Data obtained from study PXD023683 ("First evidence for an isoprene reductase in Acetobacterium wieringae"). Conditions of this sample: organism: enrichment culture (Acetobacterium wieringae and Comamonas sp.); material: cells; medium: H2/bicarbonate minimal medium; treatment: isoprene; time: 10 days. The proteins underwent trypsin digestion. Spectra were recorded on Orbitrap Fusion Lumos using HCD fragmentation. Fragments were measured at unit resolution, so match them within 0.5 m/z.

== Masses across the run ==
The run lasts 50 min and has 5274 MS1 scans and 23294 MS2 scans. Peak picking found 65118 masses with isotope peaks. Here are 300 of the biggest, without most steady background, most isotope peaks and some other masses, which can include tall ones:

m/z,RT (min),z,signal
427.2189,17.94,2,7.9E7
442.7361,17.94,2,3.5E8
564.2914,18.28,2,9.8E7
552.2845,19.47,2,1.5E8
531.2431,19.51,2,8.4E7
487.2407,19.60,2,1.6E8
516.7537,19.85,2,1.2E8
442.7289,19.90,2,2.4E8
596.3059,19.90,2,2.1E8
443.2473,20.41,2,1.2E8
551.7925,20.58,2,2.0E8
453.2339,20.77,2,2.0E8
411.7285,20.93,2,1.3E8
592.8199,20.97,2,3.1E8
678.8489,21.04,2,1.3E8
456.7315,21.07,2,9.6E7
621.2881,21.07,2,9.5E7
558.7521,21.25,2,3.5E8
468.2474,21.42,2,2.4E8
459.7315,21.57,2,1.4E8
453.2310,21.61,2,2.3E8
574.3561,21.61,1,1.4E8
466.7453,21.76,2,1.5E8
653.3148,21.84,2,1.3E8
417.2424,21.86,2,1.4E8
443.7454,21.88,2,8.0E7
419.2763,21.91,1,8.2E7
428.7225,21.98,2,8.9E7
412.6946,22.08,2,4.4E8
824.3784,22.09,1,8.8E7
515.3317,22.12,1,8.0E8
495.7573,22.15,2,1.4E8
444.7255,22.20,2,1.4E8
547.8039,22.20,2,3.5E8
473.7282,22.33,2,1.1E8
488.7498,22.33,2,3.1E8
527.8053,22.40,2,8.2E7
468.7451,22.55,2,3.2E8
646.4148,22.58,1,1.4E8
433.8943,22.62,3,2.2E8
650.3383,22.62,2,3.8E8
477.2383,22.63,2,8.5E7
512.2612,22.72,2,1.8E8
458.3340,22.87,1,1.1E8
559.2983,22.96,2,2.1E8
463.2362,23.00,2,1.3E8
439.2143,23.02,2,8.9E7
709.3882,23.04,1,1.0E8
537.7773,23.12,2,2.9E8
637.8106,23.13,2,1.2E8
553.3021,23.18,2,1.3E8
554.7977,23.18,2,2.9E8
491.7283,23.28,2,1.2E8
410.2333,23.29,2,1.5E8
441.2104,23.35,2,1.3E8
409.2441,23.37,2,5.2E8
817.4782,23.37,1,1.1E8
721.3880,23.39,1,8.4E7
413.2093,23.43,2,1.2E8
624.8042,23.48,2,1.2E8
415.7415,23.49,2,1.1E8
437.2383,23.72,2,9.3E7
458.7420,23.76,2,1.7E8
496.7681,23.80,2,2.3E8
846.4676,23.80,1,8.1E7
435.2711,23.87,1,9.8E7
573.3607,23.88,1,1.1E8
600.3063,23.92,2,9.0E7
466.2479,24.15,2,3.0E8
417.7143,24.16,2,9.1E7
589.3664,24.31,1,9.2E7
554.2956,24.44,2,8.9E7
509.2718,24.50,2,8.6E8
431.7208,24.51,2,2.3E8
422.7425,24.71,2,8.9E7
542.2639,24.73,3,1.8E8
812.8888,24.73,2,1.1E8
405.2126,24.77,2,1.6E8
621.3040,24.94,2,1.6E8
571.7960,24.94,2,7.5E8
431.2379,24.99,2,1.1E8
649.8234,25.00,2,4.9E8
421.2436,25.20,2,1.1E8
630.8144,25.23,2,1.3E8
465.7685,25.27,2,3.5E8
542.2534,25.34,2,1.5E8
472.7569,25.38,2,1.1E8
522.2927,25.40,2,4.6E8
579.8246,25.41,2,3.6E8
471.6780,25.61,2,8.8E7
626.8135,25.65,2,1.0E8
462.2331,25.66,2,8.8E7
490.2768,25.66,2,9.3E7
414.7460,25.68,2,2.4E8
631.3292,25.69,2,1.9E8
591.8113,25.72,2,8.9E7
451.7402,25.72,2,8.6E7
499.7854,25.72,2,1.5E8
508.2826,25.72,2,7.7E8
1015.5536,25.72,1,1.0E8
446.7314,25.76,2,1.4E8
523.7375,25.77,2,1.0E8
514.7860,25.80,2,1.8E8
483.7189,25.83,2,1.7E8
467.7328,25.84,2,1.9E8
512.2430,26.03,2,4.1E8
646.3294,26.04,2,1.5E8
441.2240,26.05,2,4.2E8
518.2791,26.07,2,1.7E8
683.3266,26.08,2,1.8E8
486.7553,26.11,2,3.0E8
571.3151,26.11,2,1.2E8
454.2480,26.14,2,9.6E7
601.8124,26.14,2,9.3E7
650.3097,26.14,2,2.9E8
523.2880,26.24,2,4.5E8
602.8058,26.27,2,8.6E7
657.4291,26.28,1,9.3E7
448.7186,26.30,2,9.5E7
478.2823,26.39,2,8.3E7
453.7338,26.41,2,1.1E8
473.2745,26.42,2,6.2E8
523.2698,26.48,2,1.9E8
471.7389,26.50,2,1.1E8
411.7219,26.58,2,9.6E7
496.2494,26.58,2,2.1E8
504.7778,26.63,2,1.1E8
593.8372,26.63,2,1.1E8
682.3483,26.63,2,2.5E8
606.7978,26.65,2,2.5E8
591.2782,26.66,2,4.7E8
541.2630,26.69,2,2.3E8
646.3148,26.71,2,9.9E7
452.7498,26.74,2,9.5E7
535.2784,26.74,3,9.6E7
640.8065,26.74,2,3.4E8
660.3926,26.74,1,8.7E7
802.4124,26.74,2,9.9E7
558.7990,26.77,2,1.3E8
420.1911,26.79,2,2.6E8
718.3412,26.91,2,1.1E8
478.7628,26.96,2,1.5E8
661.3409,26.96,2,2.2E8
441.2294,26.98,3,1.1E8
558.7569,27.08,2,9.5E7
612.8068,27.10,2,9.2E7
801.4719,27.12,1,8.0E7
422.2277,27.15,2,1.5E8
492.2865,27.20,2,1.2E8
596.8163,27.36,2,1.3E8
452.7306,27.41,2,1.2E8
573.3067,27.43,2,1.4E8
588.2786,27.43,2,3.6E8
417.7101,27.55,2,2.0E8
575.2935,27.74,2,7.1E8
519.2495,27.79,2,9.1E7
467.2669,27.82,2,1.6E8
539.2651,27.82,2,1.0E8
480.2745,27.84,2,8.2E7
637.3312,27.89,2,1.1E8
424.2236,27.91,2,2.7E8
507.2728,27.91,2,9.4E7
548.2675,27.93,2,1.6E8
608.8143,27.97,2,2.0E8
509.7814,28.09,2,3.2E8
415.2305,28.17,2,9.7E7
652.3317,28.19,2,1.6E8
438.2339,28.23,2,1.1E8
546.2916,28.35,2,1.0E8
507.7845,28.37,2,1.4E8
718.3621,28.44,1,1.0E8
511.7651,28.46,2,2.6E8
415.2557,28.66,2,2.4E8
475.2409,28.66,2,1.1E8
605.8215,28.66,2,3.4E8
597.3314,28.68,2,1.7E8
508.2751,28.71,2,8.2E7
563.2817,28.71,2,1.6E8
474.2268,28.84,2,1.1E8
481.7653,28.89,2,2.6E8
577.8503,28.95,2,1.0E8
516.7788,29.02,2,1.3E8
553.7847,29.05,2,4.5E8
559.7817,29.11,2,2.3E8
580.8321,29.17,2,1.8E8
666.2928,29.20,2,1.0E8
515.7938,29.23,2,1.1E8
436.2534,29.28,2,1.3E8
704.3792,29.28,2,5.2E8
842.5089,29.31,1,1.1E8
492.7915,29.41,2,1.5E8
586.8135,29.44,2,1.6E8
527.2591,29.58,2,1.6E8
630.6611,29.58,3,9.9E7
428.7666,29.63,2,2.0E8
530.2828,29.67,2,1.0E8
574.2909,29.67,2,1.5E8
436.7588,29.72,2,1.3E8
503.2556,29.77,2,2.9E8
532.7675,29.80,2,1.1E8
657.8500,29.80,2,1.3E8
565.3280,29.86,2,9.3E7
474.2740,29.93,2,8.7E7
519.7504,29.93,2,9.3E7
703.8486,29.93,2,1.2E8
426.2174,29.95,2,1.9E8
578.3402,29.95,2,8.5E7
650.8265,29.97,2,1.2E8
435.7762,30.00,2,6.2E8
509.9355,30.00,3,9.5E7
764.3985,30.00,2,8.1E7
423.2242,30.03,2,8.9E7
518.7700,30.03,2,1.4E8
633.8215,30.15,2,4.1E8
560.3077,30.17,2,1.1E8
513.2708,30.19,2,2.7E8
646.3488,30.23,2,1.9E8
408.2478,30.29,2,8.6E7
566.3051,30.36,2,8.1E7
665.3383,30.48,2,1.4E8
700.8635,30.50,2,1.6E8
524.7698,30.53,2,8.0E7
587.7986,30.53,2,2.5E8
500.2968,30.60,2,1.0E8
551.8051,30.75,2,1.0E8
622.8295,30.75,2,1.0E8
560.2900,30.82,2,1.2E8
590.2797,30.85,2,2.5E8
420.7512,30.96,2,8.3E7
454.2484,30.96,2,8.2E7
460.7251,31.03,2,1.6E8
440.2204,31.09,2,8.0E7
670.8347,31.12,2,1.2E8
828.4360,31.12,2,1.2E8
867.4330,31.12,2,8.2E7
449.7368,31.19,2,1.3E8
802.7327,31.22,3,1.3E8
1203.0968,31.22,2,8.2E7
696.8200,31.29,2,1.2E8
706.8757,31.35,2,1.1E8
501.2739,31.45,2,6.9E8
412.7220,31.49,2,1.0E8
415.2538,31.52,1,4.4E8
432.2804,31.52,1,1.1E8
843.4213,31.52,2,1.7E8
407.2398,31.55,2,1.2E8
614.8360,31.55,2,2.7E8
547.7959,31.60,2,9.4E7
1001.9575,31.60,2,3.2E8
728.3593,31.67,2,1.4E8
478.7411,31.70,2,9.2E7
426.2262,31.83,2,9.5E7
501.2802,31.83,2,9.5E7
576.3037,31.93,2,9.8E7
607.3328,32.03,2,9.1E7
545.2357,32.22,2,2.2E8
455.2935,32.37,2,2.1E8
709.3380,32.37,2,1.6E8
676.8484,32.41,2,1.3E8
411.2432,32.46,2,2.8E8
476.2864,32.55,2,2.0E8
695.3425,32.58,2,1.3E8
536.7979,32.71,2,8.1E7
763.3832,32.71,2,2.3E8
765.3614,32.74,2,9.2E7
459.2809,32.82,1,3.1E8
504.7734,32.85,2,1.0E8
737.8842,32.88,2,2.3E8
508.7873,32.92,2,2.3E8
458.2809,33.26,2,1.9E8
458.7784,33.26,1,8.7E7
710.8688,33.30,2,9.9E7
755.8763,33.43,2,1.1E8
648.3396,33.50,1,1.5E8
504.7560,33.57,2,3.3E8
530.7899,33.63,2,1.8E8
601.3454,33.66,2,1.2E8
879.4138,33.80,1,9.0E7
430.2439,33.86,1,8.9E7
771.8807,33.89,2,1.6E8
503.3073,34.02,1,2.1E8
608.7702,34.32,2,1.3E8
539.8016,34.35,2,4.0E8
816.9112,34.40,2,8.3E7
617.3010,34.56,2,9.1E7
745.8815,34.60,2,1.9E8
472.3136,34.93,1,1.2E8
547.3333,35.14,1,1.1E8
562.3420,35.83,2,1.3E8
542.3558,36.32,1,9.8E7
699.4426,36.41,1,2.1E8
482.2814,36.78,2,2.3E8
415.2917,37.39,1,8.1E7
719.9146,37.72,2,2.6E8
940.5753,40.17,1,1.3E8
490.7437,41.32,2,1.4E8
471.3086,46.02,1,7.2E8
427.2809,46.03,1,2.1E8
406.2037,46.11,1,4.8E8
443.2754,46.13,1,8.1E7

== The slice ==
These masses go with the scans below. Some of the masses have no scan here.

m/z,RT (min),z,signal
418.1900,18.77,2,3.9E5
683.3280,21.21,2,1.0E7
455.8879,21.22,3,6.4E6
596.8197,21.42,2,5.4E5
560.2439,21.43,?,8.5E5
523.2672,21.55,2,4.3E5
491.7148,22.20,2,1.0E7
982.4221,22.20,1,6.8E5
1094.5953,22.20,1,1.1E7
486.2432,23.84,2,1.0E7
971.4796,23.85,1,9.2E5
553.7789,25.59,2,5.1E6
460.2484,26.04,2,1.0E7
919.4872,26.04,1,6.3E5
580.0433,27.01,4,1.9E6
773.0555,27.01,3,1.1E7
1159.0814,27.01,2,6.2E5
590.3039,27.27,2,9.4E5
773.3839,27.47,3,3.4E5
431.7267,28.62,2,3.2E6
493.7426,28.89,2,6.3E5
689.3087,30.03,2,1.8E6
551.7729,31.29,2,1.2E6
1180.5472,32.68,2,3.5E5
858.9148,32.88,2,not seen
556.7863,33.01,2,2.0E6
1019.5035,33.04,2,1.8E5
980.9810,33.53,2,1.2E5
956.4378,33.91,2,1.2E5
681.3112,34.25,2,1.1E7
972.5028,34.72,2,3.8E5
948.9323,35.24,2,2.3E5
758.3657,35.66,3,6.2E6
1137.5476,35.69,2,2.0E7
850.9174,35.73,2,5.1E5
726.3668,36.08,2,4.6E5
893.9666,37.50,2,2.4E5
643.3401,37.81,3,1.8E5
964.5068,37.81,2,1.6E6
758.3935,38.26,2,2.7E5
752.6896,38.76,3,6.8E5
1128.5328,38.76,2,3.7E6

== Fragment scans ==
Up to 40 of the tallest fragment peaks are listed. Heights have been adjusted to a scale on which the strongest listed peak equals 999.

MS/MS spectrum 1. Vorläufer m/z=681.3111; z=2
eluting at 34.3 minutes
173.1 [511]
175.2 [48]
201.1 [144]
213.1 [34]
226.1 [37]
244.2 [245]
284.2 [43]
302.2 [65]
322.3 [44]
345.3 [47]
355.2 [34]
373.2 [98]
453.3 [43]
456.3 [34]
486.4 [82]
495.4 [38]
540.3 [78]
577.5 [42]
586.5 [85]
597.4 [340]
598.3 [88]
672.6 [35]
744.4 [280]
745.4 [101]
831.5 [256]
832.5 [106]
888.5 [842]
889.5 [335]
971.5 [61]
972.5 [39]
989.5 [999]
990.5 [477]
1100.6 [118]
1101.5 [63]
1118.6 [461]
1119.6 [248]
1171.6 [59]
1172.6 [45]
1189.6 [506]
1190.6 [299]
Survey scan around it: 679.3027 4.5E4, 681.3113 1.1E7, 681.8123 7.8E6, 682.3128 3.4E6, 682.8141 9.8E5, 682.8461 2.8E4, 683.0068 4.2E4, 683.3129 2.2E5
Call: TAAETGSFGSMFR, probability 0.99
Fragment annotation: y9 989.5; y8 888.5; b2 173.1; y11 1189.6; y9 iso1 990.5; y10 1118.6; y5 597.4; y8 iso1 889.5; y11 iso1 1190.6; y6 744.4; y7 831.5; y10 iso1 1119.6; b3 244.2; y10-H2O 1100.6; y7 iso1 832.5; y6 iso1 745.4; b4 373.2; y5 iso1 598.3; y11-H2O 2+ 586.5; y9-H2O 2+ 486.4; y4 540.3; y9-H2O 971.5; y11-H2O 1171.6; y1 175.2; a4 345.3; y2 322.3; y3 453.3; y9 2+ 495.4; b3-H2O 226.1; precursor-H2O 2+ 672.6; b4-H2O 355.2; b5-H2O 456.3

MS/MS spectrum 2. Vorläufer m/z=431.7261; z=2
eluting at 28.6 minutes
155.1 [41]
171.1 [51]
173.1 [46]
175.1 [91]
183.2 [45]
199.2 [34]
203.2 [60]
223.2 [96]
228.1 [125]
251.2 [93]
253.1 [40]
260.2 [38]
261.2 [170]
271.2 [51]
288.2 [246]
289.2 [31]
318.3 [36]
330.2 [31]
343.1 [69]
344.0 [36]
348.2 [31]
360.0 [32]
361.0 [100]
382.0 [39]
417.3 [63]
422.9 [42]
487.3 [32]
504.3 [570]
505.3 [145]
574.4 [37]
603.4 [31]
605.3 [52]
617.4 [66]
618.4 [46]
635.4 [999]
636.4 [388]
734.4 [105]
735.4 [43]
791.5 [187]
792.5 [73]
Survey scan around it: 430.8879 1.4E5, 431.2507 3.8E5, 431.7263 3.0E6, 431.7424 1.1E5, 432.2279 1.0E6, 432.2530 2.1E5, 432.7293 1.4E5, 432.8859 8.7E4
Call: AGVMSEIR, probability 0.99
Fragment annotation: y5 635.4; y4 504.3; y5 iso1 636.4; y2 288.2; y7 791.5; y4 iso1 505.3; b3 228.1; y6 734.4; y1 175.1; y7 iso1 792.5; y5-H2O 617.4; y3 417.3; y2-NH3 271.2; y6 iso1 735.4; precursor-H2O 2+ 422.9; y5 2+ 318.3; y4-NH3 487.3

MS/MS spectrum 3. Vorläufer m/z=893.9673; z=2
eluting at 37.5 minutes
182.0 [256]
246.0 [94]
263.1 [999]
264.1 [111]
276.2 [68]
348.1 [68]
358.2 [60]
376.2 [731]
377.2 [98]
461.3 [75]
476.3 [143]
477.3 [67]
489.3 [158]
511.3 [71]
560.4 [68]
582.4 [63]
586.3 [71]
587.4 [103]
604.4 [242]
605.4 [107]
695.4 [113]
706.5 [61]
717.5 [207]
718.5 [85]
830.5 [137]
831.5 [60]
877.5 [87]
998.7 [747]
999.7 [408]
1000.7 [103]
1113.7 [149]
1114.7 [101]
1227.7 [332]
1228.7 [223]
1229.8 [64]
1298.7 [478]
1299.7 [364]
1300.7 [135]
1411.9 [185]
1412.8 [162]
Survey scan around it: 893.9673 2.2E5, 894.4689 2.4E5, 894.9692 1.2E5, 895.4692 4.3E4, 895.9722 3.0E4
Call: DM[+15.9949]ILANDPALIQSIEK, probability 0.99
Fragment annotation: b2 263.1; y9 998.7; b3 376.2; y12 1298.7; y9 iso1 999.7; y12 iso1 1299.7; y11 1227.7; y5 604.4; y11 iso1 1228.7; y6 717.5; y13 1411.9; y13 iso1 1412.8; b4 489.3; y10 1113.7; y4 476.3; y7 830.5; y5 iso1 605.4; y5-NH3 587.4; y10 iso1 1114.7; b3 iso1 377.2; b2-NH3 246.0; y6 iso1 718.5; a4 461.3; y5-H2O 586.3; b5 560.4; a3 348.1; y2 276.2; y13 2+ 706.5; y7 iso1 831.5; b3-H2O 358.2

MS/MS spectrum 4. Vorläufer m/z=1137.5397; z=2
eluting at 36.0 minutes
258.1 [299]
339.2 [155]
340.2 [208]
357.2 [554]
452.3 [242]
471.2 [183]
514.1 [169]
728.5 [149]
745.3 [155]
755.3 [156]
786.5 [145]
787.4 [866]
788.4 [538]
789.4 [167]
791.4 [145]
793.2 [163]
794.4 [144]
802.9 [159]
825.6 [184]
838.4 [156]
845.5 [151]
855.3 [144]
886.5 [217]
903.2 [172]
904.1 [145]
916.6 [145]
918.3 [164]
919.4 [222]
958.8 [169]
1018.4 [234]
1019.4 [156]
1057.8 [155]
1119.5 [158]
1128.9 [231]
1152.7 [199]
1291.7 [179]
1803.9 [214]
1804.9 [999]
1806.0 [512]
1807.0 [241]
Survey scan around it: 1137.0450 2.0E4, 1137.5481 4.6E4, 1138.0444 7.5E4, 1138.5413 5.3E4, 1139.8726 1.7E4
Call: QEVLPDATEFEQ[+0.9840]VPEEDVAK, probability 0.75
Fragment annotation: y16 1804.9; y7 787.4; b3 357.2; y7 iso1 788.4; y16 iso1 1806.0; b2 258.1; b4-H2O 452.3; precursor-H2O 2+ 1128.9; y8 886.5; b3-NH3 340.2; y11 1291.7; y16 2+ 903.2; b3-H2O 339.2; y15-H2O 2+ 845.5

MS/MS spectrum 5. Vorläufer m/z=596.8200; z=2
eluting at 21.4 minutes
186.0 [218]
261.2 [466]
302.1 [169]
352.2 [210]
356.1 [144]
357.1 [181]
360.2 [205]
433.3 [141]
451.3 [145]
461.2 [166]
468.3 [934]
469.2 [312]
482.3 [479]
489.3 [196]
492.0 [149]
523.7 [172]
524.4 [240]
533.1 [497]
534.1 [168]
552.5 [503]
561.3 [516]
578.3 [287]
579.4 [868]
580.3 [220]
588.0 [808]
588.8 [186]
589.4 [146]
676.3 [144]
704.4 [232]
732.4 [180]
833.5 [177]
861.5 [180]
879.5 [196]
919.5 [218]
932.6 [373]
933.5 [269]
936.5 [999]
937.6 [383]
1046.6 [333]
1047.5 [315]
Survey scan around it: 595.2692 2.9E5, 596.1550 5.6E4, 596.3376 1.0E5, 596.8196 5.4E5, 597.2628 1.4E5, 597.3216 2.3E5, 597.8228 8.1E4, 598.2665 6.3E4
Call: AGKGFKDEVNK, probability 0.99
Fragment annotation: y8 936.5; precursor-H2O 2+ 588.0; y10 2+ 561.3; y9 2+ 533.1; y2 261.2; y8 iso1 937.6; b9 932.6; b10 1046.6; b9 iso1 933.5; b7 704.4; y8-NH3 919.5; y3 360.2; y7 879.5; y4 489.3; y6 732.4; y7-H2O 861.5; b8 833.5; b5 461.2; b6 589.4; a5 433.3

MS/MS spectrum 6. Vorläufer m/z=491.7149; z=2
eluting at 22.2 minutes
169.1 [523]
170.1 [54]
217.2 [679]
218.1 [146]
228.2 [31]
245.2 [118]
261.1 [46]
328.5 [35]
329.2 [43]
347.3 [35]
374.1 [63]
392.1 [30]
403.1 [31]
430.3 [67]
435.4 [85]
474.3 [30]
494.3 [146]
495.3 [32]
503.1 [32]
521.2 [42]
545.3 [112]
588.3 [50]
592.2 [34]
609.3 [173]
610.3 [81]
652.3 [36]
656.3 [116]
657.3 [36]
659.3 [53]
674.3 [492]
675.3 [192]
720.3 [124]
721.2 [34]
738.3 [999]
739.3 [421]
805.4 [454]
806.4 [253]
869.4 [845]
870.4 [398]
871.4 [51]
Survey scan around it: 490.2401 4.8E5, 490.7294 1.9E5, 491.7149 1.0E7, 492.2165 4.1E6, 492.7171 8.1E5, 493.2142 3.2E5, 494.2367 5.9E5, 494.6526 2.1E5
Call: IMEDM[+15.9949]EAK, probability 0.99
Fragment annotation: y6 738.3; y7 869.4; a2 217.2; y6 iso1 739.3; y7 iso1 870.4; y5 609.3; y4 494.3; y2 218.1; y6-H2O 720.3; b2 245.2; y7 2+ 435.4; y5 iso1 610.3; b3 374.1; y3-H2O 329.2; y3 347.3; y6-H2O iso1 721.2; y5-NH3 592.2; y4 iso1 495.3; b2-NH3 228.2

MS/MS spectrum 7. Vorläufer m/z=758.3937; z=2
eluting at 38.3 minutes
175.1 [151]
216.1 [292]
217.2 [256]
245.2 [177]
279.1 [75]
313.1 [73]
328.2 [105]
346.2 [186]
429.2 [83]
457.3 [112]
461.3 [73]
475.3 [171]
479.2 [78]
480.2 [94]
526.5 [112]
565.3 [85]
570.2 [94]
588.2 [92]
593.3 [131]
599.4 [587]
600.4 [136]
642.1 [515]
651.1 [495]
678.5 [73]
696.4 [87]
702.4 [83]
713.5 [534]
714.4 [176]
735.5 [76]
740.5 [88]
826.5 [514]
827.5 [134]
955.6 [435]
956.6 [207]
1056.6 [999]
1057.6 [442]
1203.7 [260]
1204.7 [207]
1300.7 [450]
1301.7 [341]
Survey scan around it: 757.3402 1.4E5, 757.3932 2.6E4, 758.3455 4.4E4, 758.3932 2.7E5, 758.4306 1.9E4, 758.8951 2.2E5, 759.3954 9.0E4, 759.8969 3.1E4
Call: TNPFTELNPVLDR, probability 0.99
Fragment annotation: y9 1056.6; y5 599.4; y6 713.5; y11-H2O 2+ 642.1; y7 826.5; y11 2+ 651.1; y11 1300.7; y9 iso1 1057.6; y8 955.6; y11 iso1 1301.7; b2 216.1; y10 1203.7; y10 iso1 1204.7; y8 iso1 956.6; y6 iso1 714.4; y1 175.1; y5 iso1 600.4; y7 iso1 827.5; y10-H2O 2+ 593.3; y6-NH3 696.4; b3 313.1

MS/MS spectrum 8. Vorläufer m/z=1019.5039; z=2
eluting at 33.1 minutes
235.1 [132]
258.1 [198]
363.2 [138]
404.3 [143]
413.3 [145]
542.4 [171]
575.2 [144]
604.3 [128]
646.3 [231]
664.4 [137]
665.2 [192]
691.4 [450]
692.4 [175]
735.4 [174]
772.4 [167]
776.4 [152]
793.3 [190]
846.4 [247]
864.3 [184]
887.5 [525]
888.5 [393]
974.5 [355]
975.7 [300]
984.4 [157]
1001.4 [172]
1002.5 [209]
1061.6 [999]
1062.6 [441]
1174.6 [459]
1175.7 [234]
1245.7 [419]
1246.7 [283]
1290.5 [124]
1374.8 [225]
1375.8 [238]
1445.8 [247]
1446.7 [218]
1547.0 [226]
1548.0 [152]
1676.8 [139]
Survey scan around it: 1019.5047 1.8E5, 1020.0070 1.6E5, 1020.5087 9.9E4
Call: AYQETAEAISSPVSSLEQK, probability 0.99
Fragment annotation: y10 1061.6; y8 887.5; y11 1174.6; y6 691.4; y10 iso1 1062.6; y12 1245.7; y9 974.5; y12 iso1 1246.7; y14 1445.8; b8-H2O 846.4; y13 iso1 1375.8; y11 iso1 1175.7; b6-H2O 646.3; y15 1547.0; y13 1374.8; y14 iso1 1446.7; y2-NH3 258.1; b7 793.3; b8 864.3; y6 iso1 692.4; y7-H2O 772.4; y18 2+ 984.4; y15 iso1 1548.0; b7-NH3 776.4; b5-H2O 575.2; y3 404.3; b3 363.2; b6 664.4; b2 235.1; y5 604.3

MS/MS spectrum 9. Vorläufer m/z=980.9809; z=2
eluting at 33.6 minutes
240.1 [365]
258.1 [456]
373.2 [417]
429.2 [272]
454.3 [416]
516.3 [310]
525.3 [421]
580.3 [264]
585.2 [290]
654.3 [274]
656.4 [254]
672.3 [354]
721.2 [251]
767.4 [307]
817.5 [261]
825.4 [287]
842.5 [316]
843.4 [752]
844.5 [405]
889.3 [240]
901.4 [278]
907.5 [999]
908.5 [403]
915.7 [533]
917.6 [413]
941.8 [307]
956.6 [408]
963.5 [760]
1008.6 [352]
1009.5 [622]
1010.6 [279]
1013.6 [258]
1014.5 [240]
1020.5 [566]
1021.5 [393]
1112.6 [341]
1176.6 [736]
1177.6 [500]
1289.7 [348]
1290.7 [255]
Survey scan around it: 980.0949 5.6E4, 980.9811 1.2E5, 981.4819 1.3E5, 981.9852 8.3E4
Call: EQVDAELGVLPTESAQM[+15.9949]K, probability 0.90
Fragment annotation: y8 907.5; y11 1176.6; y9 1020.5; y11 iso1 1177.6; b2 258.1; b5-H2O 525.3; b4-H2O 454.3; y8 iso1 908.5; y9 iso1 1021.5; b2-H2O 240.1; b6 672.3; y12 1289.7; b8 842.5; b7-H2O 767.4; b8-NH3 825.4; b6-H2O 654.3; y5 580.3; y12 iso1 1290.7

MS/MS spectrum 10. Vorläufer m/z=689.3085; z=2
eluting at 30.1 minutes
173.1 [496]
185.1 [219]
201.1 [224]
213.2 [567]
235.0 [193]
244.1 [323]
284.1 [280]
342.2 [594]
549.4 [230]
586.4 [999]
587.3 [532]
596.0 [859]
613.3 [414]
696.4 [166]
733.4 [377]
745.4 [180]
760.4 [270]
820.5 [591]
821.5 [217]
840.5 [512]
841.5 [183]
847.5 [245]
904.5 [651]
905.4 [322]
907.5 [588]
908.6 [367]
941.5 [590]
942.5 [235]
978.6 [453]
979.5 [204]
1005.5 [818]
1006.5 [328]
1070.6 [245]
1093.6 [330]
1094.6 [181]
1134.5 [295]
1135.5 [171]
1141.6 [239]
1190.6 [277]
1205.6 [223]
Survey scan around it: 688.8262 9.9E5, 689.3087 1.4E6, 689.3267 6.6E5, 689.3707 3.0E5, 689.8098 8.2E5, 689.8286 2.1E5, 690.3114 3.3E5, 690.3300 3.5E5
Relative to scan 1, this peptide measures about 15.99 Da heavier. Shared peaks include that scan's b2 and b3. Shifted by that mass: that scan's y5 to 613.3, y6 to 760.4, y7 to 847.5, y8 to 904.5, y9 to 1005.5.
Call: TAAETGSFGSM[+15.9949]FR, probability 0.99
Fragment annotation: y9 1005.5; y8 904.5; b2 173.1; y5 613.3; y9 iso1 1006.5; b3 244.1; y8 iso1 905.4; y10 1134.5; y6 760.4; y7 847.5; y11 1205.6; y10 iso1 1135.5

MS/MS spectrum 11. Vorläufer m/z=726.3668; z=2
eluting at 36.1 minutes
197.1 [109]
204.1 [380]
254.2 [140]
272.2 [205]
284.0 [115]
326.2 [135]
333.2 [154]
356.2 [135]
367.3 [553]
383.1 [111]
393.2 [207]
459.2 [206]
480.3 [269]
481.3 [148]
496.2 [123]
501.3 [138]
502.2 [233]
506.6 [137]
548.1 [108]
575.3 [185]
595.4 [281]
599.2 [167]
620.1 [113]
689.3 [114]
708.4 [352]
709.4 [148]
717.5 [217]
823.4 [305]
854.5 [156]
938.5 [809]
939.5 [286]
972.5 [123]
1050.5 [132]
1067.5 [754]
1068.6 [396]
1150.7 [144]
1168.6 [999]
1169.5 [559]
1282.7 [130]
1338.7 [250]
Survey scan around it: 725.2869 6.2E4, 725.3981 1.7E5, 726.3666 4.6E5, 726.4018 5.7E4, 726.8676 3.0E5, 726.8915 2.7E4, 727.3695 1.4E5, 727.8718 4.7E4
Call: LGLTEDDLDLYGK, probability 0.99
Fragment annotation: y10 1168.6; y8 938.5; y9 1067.5; y10 iso1 1169.5; y3 or b4-H2O 367.3; y9 iso1 1068.6; y2 204.1; y6 708.4; y7 823.4; y8 iso1 939.5; y5 595.4; y4 480.3; y12 1338.7; precursor-H2O 2+ 717.5; y6 iso1 709.4; y9-NH3 1050.5; b5-H2O 496.2; b9 972.5

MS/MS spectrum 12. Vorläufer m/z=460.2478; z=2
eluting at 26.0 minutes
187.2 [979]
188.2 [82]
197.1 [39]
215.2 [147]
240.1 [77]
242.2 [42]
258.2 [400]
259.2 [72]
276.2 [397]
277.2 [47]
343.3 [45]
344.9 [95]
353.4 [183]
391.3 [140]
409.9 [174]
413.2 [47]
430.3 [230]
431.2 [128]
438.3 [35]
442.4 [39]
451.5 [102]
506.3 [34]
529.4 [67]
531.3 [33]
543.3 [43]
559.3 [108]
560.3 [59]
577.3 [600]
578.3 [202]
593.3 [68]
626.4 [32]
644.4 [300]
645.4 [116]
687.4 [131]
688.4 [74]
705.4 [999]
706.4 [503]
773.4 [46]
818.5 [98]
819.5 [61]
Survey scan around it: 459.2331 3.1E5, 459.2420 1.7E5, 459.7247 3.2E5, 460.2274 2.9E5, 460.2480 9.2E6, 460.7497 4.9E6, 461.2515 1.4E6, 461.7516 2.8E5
Call: TLKWDEK, probability 0.99
Fragment annotation: y5 705.4; a2 187.2; y4 577.3; y5 iso1 706.4; y2-H2O 258.2; y2 276.2; b5 644.4; y4 iso1 578.3; y5 2+ 353.4; y6 2+ 409.9; b2 215.2; y3 391.3; y5-H2O 687.4; b5 iso1 645.4; y4-H2O 559.3; precursor-H2O 2+ 451.5; y6 818.5; b4 529.4; y6 iso1 819.5; b6 773.4; b3 343.3; b2-H2O 197.1; b5-H2O 626.4

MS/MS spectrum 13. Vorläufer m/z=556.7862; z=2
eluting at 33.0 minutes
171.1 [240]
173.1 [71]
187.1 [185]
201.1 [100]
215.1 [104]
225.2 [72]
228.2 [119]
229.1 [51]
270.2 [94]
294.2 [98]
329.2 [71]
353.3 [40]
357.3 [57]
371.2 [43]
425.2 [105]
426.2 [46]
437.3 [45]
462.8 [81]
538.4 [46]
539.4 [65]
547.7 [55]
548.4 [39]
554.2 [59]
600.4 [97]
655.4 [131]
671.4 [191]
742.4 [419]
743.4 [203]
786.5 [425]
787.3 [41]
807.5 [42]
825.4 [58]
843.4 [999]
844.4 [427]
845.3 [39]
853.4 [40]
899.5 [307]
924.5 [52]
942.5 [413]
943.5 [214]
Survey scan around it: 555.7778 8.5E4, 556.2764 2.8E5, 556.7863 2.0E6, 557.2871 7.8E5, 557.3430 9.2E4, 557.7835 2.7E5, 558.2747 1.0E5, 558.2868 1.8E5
Call: GLVTSTEMFK, probability 0.99
Fragment annotation: y7 843.4; y7 iso1 844.4; y6 742.4; y8 942.5; b2 171.1; y8 iso1 943.5; y6 iso1 743.4; y5 655.4; y3 425.2; y2 294.2; b3 270.2; y8-H2O 2+ 462.8; y4 554.2; y7-H2O 825.4; y8-H2O 924.5; b4 371.2; b4-H2O 353.3

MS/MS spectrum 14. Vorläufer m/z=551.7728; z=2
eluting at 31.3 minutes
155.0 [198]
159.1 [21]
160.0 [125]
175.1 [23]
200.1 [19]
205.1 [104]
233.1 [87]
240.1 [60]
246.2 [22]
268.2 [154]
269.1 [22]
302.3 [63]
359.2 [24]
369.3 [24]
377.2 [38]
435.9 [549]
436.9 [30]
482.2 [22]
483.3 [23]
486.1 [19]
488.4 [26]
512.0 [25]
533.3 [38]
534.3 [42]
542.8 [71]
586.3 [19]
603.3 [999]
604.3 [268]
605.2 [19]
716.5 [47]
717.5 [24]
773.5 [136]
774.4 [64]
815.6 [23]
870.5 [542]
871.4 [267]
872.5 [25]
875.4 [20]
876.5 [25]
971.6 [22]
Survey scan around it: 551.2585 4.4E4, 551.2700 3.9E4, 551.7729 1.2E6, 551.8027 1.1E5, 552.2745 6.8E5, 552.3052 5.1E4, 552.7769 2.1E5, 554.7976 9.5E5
Call: MTPGIPEAMR, probability 0.99
Fragment annotation: y5 603.3; y8 2+ 435.9; y8 870.5; y5 iso1 604.3; y8 iso1 871.4; y7 773.5; a2 205.1; b2 233.1; precursor-H2O 2+ 542.8; y7 iso1 774.4; y6 716.5; y3 377.2; y4-H2O 488.4; b4-H2O 369.3; y6 iso1 717.5; y1 175.1; b5-H2O 482.2; y9 971.6; y5-NH3 586.3

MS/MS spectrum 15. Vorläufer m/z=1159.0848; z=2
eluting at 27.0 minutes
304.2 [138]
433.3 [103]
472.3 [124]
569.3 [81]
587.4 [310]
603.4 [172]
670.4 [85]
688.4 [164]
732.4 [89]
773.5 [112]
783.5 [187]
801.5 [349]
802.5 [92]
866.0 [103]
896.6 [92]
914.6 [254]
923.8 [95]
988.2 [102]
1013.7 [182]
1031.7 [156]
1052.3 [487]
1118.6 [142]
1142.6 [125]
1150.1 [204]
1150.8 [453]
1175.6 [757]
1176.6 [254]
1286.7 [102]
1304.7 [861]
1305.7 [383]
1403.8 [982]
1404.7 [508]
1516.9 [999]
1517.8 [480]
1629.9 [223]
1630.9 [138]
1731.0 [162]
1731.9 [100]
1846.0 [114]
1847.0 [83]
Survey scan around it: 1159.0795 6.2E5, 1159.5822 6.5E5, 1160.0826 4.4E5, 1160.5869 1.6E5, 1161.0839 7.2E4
Call: VDKEDTIIVEGSGNKEAVEER, probability 0.99
Fragment annotation: y14 1516.9; y13 1403.8; y12 1304.7; y11 1175.6; y13 iso1 1404.7; y19 2+ 1052.3; y14 iso1 1517.8; y12 iso1 1305.7; b7 801.5; b5 587.4; b8 914.6; y11 iso1 1176.6; y15 1629.9; precursor-H2O 2+ 1150.1; b7-H2O 783.5; b9 1013.7; y5 603.4; b6 688.4; y16 1731.0; y9 1031.7; y10 1118.6; y15 iso1 1630.9; y2 304.2; b10 1142.6; b4 472.3; y17 1846.0; a7 773.5; y3 433.3; y16 2+ 866.0; y18 2+ 988.2; b12 or y12-H2O 1286.7; y16 iso1 1731.9; y17 2+ 923.8; b7 iso1 802.5; b8-H2O 896.6; y6 732.4; b6-H2O 670.4; y17 iso1 1847.0; b5-H2O 569.3

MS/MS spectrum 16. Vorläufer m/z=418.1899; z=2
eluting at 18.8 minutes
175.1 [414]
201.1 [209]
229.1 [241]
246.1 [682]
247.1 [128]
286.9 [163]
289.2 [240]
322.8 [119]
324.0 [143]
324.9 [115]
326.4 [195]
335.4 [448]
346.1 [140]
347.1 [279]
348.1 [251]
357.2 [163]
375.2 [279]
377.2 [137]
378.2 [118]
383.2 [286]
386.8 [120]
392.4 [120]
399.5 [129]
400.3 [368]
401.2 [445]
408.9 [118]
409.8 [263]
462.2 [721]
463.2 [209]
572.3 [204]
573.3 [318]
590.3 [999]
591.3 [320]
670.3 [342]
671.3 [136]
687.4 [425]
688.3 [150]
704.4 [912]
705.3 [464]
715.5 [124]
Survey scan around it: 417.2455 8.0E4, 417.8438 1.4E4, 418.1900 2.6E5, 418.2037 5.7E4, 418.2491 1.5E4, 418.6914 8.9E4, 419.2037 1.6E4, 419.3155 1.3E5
Call: MNQSEAR, probability 0.99
Fragment annotation: y5 590.3; y6 704.4; y4 462.2; b2 or y2 246.1; y6 iso1 705.3; y1 175.1; y5 iso1 591.3; y3 375.2; b2-NH3 229.1; y4 iso1 463.2; y5-H2O or b5-H2O 572.3; y3-H2O or b3-NH3 357.2; a3 346.1

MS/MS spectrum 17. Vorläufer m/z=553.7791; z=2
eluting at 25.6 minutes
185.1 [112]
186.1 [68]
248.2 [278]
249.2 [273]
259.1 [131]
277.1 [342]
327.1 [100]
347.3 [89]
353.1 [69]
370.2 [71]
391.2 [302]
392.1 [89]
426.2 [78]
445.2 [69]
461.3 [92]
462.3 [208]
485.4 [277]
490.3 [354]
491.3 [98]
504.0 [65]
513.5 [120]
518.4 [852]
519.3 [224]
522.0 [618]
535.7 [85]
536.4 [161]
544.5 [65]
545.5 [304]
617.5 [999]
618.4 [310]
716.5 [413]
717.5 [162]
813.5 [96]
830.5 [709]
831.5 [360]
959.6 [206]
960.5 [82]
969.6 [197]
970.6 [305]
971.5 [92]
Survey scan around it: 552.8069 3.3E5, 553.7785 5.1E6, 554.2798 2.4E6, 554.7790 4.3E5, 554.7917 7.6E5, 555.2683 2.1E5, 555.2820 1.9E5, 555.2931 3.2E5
Call: M[+15.9949]ENVVGNVTK, probability 0.99
Fragment annotation: y6 617.5; y5 518.4; y8 830.5; y7 716.5; y8 iso1 831.5; b4 490.3; b2 277.1; y6 iso1 618.4; b3 391.2; y2 248.2; y5 iso1 519.3; a4 462.3; y9 959.6; y7 iso1 717.5; b2-H2O 259.1; b4 iso1 491.3; y8-NH3 813.5; y4 461.3; b3 iso1 392.1; y3 347.3

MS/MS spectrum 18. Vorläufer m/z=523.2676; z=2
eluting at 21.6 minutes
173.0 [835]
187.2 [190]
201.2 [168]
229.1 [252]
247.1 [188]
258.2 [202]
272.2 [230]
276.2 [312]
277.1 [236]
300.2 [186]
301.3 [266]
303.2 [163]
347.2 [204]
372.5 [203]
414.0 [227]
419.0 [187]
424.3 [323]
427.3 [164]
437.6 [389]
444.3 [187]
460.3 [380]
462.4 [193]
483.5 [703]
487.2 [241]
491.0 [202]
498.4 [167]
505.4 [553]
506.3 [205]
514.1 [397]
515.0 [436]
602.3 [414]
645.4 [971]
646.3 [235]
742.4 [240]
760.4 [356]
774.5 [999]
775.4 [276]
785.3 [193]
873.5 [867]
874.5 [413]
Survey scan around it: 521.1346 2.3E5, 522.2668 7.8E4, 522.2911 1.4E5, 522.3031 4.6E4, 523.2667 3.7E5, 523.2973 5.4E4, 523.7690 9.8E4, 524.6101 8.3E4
Call: TAVENAANAGK, probability 0.98
Fragment annotation: y8 774.5; y7 645.4; y9 873.5; b2 173.0; y9 iso1 874.5; precursor-H2O 2+ 514.1; y9 2+ 437.6; y5 460.3; y8 iso1 775.4; y7 iso1 646.3; b3 272.2; y3-NH3 258.2; y2-NH3 187.2

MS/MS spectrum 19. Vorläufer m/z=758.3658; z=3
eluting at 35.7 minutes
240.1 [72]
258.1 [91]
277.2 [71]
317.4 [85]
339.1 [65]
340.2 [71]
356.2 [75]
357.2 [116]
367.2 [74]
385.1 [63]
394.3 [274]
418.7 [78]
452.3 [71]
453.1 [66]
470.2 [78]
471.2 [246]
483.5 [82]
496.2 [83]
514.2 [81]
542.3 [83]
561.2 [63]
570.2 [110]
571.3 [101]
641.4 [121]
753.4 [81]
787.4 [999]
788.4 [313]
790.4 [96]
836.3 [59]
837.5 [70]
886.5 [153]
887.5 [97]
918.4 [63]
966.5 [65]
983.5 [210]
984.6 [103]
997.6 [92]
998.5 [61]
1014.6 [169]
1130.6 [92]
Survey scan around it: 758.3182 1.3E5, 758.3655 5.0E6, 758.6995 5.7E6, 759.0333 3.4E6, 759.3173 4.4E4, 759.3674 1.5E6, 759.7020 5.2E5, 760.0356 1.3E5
Call: QEVLPDATEFEQVPEEDVAK, probability 0.99
Fragment annotation: y7 787.4; y7 iso1 788.4; y7 2+ 394.3; b9 983.5; y9 1014.6; y8 886.5; b3 357.2; b9 iso1 984.6; y8 iso1 887.5; b10 1130.6; y9-NH3 997.6; b2 258.1; y3 317.4; b7 753.4; b4 470.2; b2-H2O 240.1; b4-H2O 452.3; b3-NH3 340.2; b8-NH3 837.5; b9-NH3 966.5; b3-H2O 339.1; y5 561.2; y9-NH3 iso1 998.5

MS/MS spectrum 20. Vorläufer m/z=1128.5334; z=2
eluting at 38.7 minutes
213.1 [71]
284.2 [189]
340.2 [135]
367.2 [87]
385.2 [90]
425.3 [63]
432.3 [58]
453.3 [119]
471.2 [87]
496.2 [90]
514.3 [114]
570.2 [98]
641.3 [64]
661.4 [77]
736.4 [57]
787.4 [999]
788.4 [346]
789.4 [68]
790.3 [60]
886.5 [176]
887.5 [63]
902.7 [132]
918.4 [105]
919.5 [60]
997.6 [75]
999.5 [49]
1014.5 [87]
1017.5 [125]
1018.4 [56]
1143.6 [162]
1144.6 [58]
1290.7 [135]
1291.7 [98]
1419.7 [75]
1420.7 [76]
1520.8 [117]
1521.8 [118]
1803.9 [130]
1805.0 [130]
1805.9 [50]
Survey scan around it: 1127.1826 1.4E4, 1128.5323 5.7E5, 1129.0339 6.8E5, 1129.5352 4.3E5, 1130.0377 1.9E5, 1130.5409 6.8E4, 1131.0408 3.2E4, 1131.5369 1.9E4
Relative to scan 19, this peptide measures about 17.02 Da lighter. Shared peaks include that scan's y7, y8 and y9. Shifted by that mass: scan 19's b3 to 340.2, b4 to 453.3, b7 to 736.4.
Call: [-17.0265]-QEVLPDATEFEQVPEEDVAK, probability 0.99
Fragment annotation: y7 787.4; y7 iso1 788.4; y8 886.5; y10 1143.6; b3 340.2; y11 1290.7; y16 2+ 902.7; y16 1803.9; y16 iso1 1805.0; b4 453.3; y13 iso1 1521.8; y13 1520.8; y11 iso1 1291.7; y9 1014.5; y12 iso1 1420.7; y9-NH3 997.6; y12 1419.7; a2 213.1; y8 iso1 887.5; a4 425.3; y10 iso1 1144.6; y4 432.3; b7 736.4; y18-H2O 2+ 999.5

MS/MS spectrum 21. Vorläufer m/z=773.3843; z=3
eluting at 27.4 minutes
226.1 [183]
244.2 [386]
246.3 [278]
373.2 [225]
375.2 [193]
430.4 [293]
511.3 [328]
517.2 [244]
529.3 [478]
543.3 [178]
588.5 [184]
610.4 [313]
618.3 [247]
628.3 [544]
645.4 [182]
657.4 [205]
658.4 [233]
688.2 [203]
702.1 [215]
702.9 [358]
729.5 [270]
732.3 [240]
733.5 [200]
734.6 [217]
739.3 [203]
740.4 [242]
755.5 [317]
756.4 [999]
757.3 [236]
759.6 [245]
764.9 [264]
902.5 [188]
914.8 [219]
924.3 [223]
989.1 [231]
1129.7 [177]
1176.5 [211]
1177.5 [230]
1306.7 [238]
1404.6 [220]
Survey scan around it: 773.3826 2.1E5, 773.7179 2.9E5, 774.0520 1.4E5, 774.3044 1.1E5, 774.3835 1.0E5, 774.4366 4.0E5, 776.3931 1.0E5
Against scan 15, the neutral mass is about 0.98 Da heavier. Recurring here: scan 15's b6, y6 and y17 2+.
Call: VDKEDTIIVEGSGN[+0.9840]KEAVEER, probability 0.70
Fragment annotation: y13 2+ 702.9; y14 2+ 759.6; y20 3+ 740.4; y6 732.3; y17 2+ 924.3; y13 1404.6; y11 1176.5; b6 688.2

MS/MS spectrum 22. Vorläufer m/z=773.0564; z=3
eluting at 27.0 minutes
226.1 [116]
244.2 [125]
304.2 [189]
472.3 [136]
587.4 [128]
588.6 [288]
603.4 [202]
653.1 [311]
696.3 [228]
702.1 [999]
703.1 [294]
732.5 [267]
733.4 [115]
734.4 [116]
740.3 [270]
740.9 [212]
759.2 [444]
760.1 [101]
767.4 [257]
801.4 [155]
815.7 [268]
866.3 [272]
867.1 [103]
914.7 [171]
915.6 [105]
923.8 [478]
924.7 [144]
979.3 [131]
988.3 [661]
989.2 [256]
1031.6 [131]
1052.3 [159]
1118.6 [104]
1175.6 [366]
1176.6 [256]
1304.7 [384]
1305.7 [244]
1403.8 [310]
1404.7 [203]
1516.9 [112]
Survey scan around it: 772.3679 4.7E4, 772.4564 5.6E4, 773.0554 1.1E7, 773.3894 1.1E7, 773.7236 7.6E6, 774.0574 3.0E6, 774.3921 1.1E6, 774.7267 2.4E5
Same neutral mass as scan 15, in a different charge state and at about the same time. Recurring here: that scan's y11, y12, y13, y14, y16 2+, y17 2+, y18 2+ and y19 2+.
Call: VDKEDTIIVEGSGNKEAVEER, probability 0.99
Fragment annotation: y19 3+ or y13 2+ 702.1; y18 2+ 988.3; y17 2+ 923.8; y14 2+ 759.2; y12 1304.7; y11 1175.6; y12 2+ 653.1; y13 1403.8; y11 2+ 588.6; y16 2+ 866.3; y20 3+ 740.3; y15 2+ 815.7; y6 732.5; precursor-H2O 3+ 767.4; y11 iso1 1176.6; y12 iso1 1305.7; y13 iso1 1404.7; y5 603.4; y2 304.2; b8 or y17-H2O 2+ 914.7; y19 2+ 1052.3; b7 801.4; b4 472.3; y9 1031.6; b5 587.4; y6 iso1 733.4; y14 1516.9; y10 1118.6

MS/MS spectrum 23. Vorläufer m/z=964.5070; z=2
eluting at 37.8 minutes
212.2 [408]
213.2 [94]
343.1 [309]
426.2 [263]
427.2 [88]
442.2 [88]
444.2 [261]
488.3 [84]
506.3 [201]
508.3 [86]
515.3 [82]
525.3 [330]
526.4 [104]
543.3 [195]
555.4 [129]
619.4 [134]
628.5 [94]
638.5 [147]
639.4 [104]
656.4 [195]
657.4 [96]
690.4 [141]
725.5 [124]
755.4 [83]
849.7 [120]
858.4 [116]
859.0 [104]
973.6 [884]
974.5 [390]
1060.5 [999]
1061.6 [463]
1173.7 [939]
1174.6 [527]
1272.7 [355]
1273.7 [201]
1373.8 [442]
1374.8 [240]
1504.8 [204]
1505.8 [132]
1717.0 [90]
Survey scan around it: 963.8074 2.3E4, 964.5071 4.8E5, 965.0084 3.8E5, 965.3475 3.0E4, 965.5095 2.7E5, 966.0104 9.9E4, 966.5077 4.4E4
Call: VLPNMTVLSPADAIETEK, probability 0.99
Fragment annotation: y10 1060.5; y11 1173.7; y9 973.6; y11 iso1 1174.6; y10 iso1 1061.6; y13 1373.8; y9 iso1 974.5; y12 1272.7; y13 iso1 1374.8; y14 1504.8; y12 iso1 1273.7; y4 506.3; b6 656.4; b6-H2O 638.5; y6 690.4; y5 619.4; y14 iso1 1505.8; b5 555.4; y16-H2O 2+ 849.7; y16 2+ or y8-H2O 858.4; b6 iso1 657.4; y4-H2O 488.3; b7 755.4

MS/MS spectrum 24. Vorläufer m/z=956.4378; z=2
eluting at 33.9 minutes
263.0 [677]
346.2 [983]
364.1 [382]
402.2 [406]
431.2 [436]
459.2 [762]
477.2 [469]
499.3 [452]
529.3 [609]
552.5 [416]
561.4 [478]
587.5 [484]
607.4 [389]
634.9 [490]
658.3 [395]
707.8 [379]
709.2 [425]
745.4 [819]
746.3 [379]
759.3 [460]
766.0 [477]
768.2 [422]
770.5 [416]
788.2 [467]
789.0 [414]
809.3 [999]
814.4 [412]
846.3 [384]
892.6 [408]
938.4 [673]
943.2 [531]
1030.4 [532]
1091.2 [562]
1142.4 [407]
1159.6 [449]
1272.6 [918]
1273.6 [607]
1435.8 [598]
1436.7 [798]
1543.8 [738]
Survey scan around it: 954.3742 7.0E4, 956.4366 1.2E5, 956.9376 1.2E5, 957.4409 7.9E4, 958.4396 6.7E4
Call: M[+15.9949]DTIYLENGAVDTYYK, probability 0.99
Fragment annotation: b3-H2O 346.2; y11 1272.6; b4-H2O or y8 2+ 459.2; b2 263.0; y11 iso1 1273.6; y12 1435.8; y9 1030.4; b4 477.2; y6 788.2; y10 1159.6; b3 364.1

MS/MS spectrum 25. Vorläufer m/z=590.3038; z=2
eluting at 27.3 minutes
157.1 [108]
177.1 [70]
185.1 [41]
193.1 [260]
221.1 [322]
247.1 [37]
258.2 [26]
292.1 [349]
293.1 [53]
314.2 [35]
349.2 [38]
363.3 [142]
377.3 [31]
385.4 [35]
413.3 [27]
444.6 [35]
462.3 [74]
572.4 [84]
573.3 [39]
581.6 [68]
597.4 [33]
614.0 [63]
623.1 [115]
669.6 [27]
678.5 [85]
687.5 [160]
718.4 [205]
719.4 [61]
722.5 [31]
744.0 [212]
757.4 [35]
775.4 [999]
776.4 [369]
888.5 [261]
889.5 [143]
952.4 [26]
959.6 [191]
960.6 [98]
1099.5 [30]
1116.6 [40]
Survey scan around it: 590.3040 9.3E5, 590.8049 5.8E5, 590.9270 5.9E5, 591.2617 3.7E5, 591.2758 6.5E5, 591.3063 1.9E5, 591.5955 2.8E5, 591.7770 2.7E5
Call: GYAIGGAQVSEK, probability 0.99
Fragment annotation: y8 775.4; y8 iso1 776.4; b3 292.1; b2 221.1; y9 888.5; a2 193.1; y7 or b8 718.4; y10 959.6; y9 iso1 889.5; y3 363.3; y10 iso1 960.6; b7-H2O or y5-H2O 572.4; precursor-H2O 2+ 581.6; y8-H2O 757.4; a4 377.3; y2-H2O 258.2

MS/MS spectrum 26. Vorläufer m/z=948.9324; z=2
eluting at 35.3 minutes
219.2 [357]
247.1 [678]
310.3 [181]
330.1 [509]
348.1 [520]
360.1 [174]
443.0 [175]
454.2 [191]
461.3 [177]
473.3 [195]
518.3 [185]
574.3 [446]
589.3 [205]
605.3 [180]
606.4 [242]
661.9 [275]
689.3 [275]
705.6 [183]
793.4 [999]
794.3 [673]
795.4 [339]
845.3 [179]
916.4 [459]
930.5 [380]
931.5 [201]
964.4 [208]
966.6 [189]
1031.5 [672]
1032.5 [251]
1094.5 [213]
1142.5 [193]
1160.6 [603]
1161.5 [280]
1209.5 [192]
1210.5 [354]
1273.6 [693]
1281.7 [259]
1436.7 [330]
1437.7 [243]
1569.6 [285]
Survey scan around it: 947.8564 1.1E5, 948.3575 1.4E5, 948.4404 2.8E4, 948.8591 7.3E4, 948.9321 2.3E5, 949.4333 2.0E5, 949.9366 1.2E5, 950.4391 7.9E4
Call: MDTIYLEN[+0.9840]GAVDTYYK, probability 0.99
Fragment annotation: y11 1273.6; b2 247.1; y9 1031.5; y10 1160.6; b3 348.1; b3-H2O 330.1; y8 916.4; y4 574.3; a2 219.2; y12 1436.7; b14-H2O 1569.6; y10 iso1 1161.5; y5 689.3; y9 iso1 1032.5; y12 iso1 1437.7; b5-H2O 606.4; b8-NH3 964.4; y3 473.3; y10-H2O 1142.5; y2 310.3; b4 461.3

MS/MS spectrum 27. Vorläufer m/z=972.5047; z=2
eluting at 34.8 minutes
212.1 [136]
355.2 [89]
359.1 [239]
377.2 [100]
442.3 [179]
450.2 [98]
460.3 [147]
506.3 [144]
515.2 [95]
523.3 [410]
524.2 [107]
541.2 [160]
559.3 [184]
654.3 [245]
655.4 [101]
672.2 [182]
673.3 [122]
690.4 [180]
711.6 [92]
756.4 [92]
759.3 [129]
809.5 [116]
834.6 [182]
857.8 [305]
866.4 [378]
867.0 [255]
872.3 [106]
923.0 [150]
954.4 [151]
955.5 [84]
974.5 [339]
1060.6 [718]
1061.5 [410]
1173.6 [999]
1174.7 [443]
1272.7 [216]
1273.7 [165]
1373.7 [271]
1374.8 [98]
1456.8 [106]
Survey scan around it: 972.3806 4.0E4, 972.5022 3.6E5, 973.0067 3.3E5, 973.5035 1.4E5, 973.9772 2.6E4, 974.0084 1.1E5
Relative to scan 23, this peptide measures about 16.00 Da heavier. Recurring here: scan 23's y4, y6, y10, y11, y12 and y13.
Call: VLPNM[+15.9949]TVLSPADAIETEK, probability 0.99
Fragment annotation: y11 1173.6; y10 1060.6; y11 iso1 1174.7; y10 iso1 1061.5; y16 2+ 866.4; y13 1373.7; b6-H2O 654.3; y12 1272.7; y6 690.4; y12 iso1 1273.7; b9-NH3 954.4; y17 2+ 923.0; y4 506.3; y3 377.2; y13 iso1 1374.8

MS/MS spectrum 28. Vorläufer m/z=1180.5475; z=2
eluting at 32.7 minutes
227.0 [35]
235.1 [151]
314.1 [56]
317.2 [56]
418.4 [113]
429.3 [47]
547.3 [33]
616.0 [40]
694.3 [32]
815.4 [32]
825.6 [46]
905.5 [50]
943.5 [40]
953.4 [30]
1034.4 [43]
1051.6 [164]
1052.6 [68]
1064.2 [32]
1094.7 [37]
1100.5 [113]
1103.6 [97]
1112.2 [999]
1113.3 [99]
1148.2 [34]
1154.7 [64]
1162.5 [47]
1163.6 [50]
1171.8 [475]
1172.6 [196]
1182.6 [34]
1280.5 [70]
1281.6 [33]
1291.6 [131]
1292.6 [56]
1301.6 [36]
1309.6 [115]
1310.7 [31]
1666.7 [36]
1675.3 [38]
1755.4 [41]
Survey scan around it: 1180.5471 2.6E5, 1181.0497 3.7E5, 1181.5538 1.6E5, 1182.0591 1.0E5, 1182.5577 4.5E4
Call: HPPSFEEQQTQPEMFETGIK, probability 0.90
Fragment annotation: y19 2+ 1112.2; precursor-H2O 2+ 1171.8; y9 1051.6; b2 235.1; b11-H2O 1291.6; b11 1309.6; y4 418.4; y11 1280.5; b3-H2O 314.1; y3 317.2; b10-H2O 1163.6; y10-NH3 1162.5; y7 825.6; b14 1666.7; y5 547.3; y6 694.3; b11 iso1 1310.7

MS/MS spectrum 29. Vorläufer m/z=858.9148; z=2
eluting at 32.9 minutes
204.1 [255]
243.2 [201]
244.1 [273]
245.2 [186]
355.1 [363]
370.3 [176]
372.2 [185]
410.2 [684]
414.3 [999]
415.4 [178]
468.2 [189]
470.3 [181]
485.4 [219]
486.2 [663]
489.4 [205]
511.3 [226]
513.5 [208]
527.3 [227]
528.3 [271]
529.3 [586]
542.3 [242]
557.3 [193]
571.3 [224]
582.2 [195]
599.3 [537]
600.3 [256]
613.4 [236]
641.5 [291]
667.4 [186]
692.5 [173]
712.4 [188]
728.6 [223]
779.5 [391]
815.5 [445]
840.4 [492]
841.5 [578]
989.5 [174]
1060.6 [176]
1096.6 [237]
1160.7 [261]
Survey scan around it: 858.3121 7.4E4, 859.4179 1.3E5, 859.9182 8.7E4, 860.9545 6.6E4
Call: DQQNAGNSM[+15.9949]IIDPLGK, probability 0.99
Fragment annotation: y4 414.3; b4 486.2; y5 529.3; b8 815.5; b3-NH3 355.1; b2 244.1; y11 1160.7; y2 204.1; y5-H2O 511.3; b5 557.3; b4-H2O 468.2; b3 372.2; y4 iso1 415.4; y9 989.5

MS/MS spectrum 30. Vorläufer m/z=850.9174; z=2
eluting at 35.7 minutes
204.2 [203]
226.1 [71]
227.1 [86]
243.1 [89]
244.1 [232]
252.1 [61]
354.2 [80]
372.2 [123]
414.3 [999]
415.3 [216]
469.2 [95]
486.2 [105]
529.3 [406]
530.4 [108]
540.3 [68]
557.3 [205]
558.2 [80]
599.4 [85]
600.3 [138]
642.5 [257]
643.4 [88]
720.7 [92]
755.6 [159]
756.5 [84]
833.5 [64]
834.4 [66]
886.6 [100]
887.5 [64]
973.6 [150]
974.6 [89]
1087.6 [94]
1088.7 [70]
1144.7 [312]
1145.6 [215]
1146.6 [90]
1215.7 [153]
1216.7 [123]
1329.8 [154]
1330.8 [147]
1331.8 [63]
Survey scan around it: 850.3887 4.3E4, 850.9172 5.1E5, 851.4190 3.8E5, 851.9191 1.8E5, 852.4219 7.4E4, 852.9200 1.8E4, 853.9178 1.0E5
Against scan 29, this peptide measures about 15.99 Da lighter. The peaks in common include scan 29's b2, b3, b4, b5, y2, y4 and y5. Moved by the same mass: that scan's y9 to 973.6, y11 to 1144.7.
Call: DQQNAGNSMIIDPLGK, probability 0.99
Fragment annotation: y4 414.3; y5 529.3; y11 1144.7; y6 642.5; b2 244.1; y4 iso1 415.3; y11 iso1 1145.6; b5 557.3; y2 204.2; y7 755.6; y13 1329.8; y12 1215.7; y9 973.6; y13 iso1 1330.8; b3 372.2; y12 iso1 1216.7; y5 iso1 530.4; b4 486.2; y8 886.6; b4-NH3 469.2; y10 1087.6; y9 iso1 974.6; y6 iso1 643.4; b2-NH3 227.1; y12-H2O 2+ 599.4; y7 iso1 756.5; b3-H2O 354.2; b5 iso1 558.2; b2-H2O 226.1; y10 iso1 1088.7; b5-NH3 540.3; y8 iso1 887.5

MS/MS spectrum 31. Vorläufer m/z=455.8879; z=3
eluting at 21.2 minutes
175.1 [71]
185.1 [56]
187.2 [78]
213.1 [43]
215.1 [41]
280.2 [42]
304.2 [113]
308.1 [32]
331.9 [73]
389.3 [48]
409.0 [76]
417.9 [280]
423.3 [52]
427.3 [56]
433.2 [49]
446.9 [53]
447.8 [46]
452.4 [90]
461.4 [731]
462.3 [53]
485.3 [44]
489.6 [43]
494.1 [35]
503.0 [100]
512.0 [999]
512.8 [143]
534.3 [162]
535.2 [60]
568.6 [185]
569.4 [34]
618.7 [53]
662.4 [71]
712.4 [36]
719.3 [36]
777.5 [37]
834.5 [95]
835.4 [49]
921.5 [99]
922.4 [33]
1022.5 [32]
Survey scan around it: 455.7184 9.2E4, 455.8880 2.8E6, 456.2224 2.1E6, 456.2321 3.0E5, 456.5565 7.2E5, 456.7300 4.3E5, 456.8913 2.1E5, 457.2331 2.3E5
Call: ETITSGDKTEER, probability 0.99
Fragment annotation: y9 2+ 512.0; y8 2+ 461.4; y7 2+ 417.9; y10 2+ 568.6; y4 534.3; y2 304.2; y9-H2O 2+ 503.0; y8 921.5; y7 834.5; y8-H2O 2+ 452.4; y5 2+ 331.9; y1 175.1; y5 662.4; y4 iso1 535.2; b4-H2O 427.3; y7 iso1 835.4; y3 433.2; y6 2+ 389.3; b2-H2O 213.1; y6 777.5; y8 iso1 922.4; y9 1022.5

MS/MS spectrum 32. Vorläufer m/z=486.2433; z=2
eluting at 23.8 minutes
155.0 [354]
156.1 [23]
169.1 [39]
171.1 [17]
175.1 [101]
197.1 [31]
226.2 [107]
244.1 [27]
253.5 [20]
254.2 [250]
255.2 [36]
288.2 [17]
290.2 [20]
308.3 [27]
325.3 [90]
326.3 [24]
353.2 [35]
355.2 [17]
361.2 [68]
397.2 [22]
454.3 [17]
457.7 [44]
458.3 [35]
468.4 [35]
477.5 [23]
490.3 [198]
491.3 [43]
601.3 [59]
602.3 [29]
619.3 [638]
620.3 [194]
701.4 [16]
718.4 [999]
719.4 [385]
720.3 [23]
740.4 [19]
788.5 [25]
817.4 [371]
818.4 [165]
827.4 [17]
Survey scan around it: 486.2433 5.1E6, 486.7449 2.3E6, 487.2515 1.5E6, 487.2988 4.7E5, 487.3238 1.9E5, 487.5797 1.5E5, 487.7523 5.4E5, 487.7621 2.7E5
Call: GPVVEEADR, probability 0.99
Fragment annotation: y6 718.4; y5 619.3; y6 iso1 719.4; y7 817.4; b2 155.0; b3 254.2; y4 490.3; y5 iso1 620.3; y7 iso1 818.4; a3 226.2; y1 175.1; a4 325.3; y3 361.2; y5-H2O 601.3; y8 2+ 457.7; y4 iso1 491.3; b4 353.2; precursor-H2O 2+ 477.5; y2 290.2

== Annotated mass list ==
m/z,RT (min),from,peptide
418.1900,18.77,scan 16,MNQSEAR
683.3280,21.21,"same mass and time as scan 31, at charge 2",ETITSGDKTEER
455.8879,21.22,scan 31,ETITSGDKTEER
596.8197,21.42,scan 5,AGKGFKDEVNK
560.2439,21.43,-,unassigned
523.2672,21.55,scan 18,TAVENAANAGK
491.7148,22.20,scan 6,IMEDM[+15.9949]EAK
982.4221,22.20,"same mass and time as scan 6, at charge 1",IMEDM[+15.9949]EAK
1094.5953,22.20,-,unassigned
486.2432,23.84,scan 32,GPVVEEADR
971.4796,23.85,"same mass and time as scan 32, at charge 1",GPVVEEADR
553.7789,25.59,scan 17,M[+15.9949]ENVVGNVTK
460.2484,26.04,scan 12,TLKWDEK
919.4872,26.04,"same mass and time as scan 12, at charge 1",TLKWDEK
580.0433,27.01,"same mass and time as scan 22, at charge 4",VDKEDTIIVEGSGNKEAVEER
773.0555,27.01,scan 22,VDKEDTIIVEGSGNKEAVEER
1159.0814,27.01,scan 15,VDKEDTIIVEGSGNKEAVEER
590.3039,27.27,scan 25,GYAIGGAQVSEK
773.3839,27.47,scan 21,VDKEDTIIVEGSGN[+0.9840]KEAVEER (uncertain)
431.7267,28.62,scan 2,AGVMSEIR
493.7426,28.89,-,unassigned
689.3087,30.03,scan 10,TAAETGSFGSM[+15.9949]FR
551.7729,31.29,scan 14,MTPGIPEAMR
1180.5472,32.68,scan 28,HPPSFEEQQTQPEMFETGIK
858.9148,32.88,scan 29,DQQNAGNSM[+15.9949]IIDPLGK
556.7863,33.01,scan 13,GLVTSTEMFK
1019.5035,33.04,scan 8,AYQETAEAISSPVSSLEQK
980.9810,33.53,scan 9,EQVDAELGVLPTESAQM[+15.9949]K
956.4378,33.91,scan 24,M[+15.9949]DTIYLENGAVDTYYK
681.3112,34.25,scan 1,TAAETGSFGSMFR
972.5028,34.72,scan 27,VLPNM[+15.9949]TVLSPADAIETEK
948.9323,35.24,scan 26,MDTIYLEN[+0.9840]GAVDTYYK
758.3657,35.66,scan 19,QEVLPDATEFEQVPEEDVAK
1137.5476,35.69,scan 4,QEVLPDATEFEQ[+0.9840]VPEEDVAK (uncertain)
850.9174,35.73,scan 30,DQQNAGNSMIIDPLGK
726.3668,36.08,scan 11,LGLTEDDLDLYGK
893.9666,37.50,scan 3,DM[+15.9949]ILANDPALIQSIEK
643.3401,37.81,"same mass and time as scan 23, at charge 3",VLPNMTVLSPADAIETEK
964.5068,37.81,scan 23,VLPNMTVLSPADAIETEK
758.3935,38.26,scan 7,TNPFTELNPVLDR
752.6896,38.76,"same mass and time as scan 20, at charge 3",[-17.0265]-QEVLPDATEFEQVPEEDVAK
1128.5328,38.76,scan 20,[-17.0265]-QEVLPDATEFEQVPEEDVAK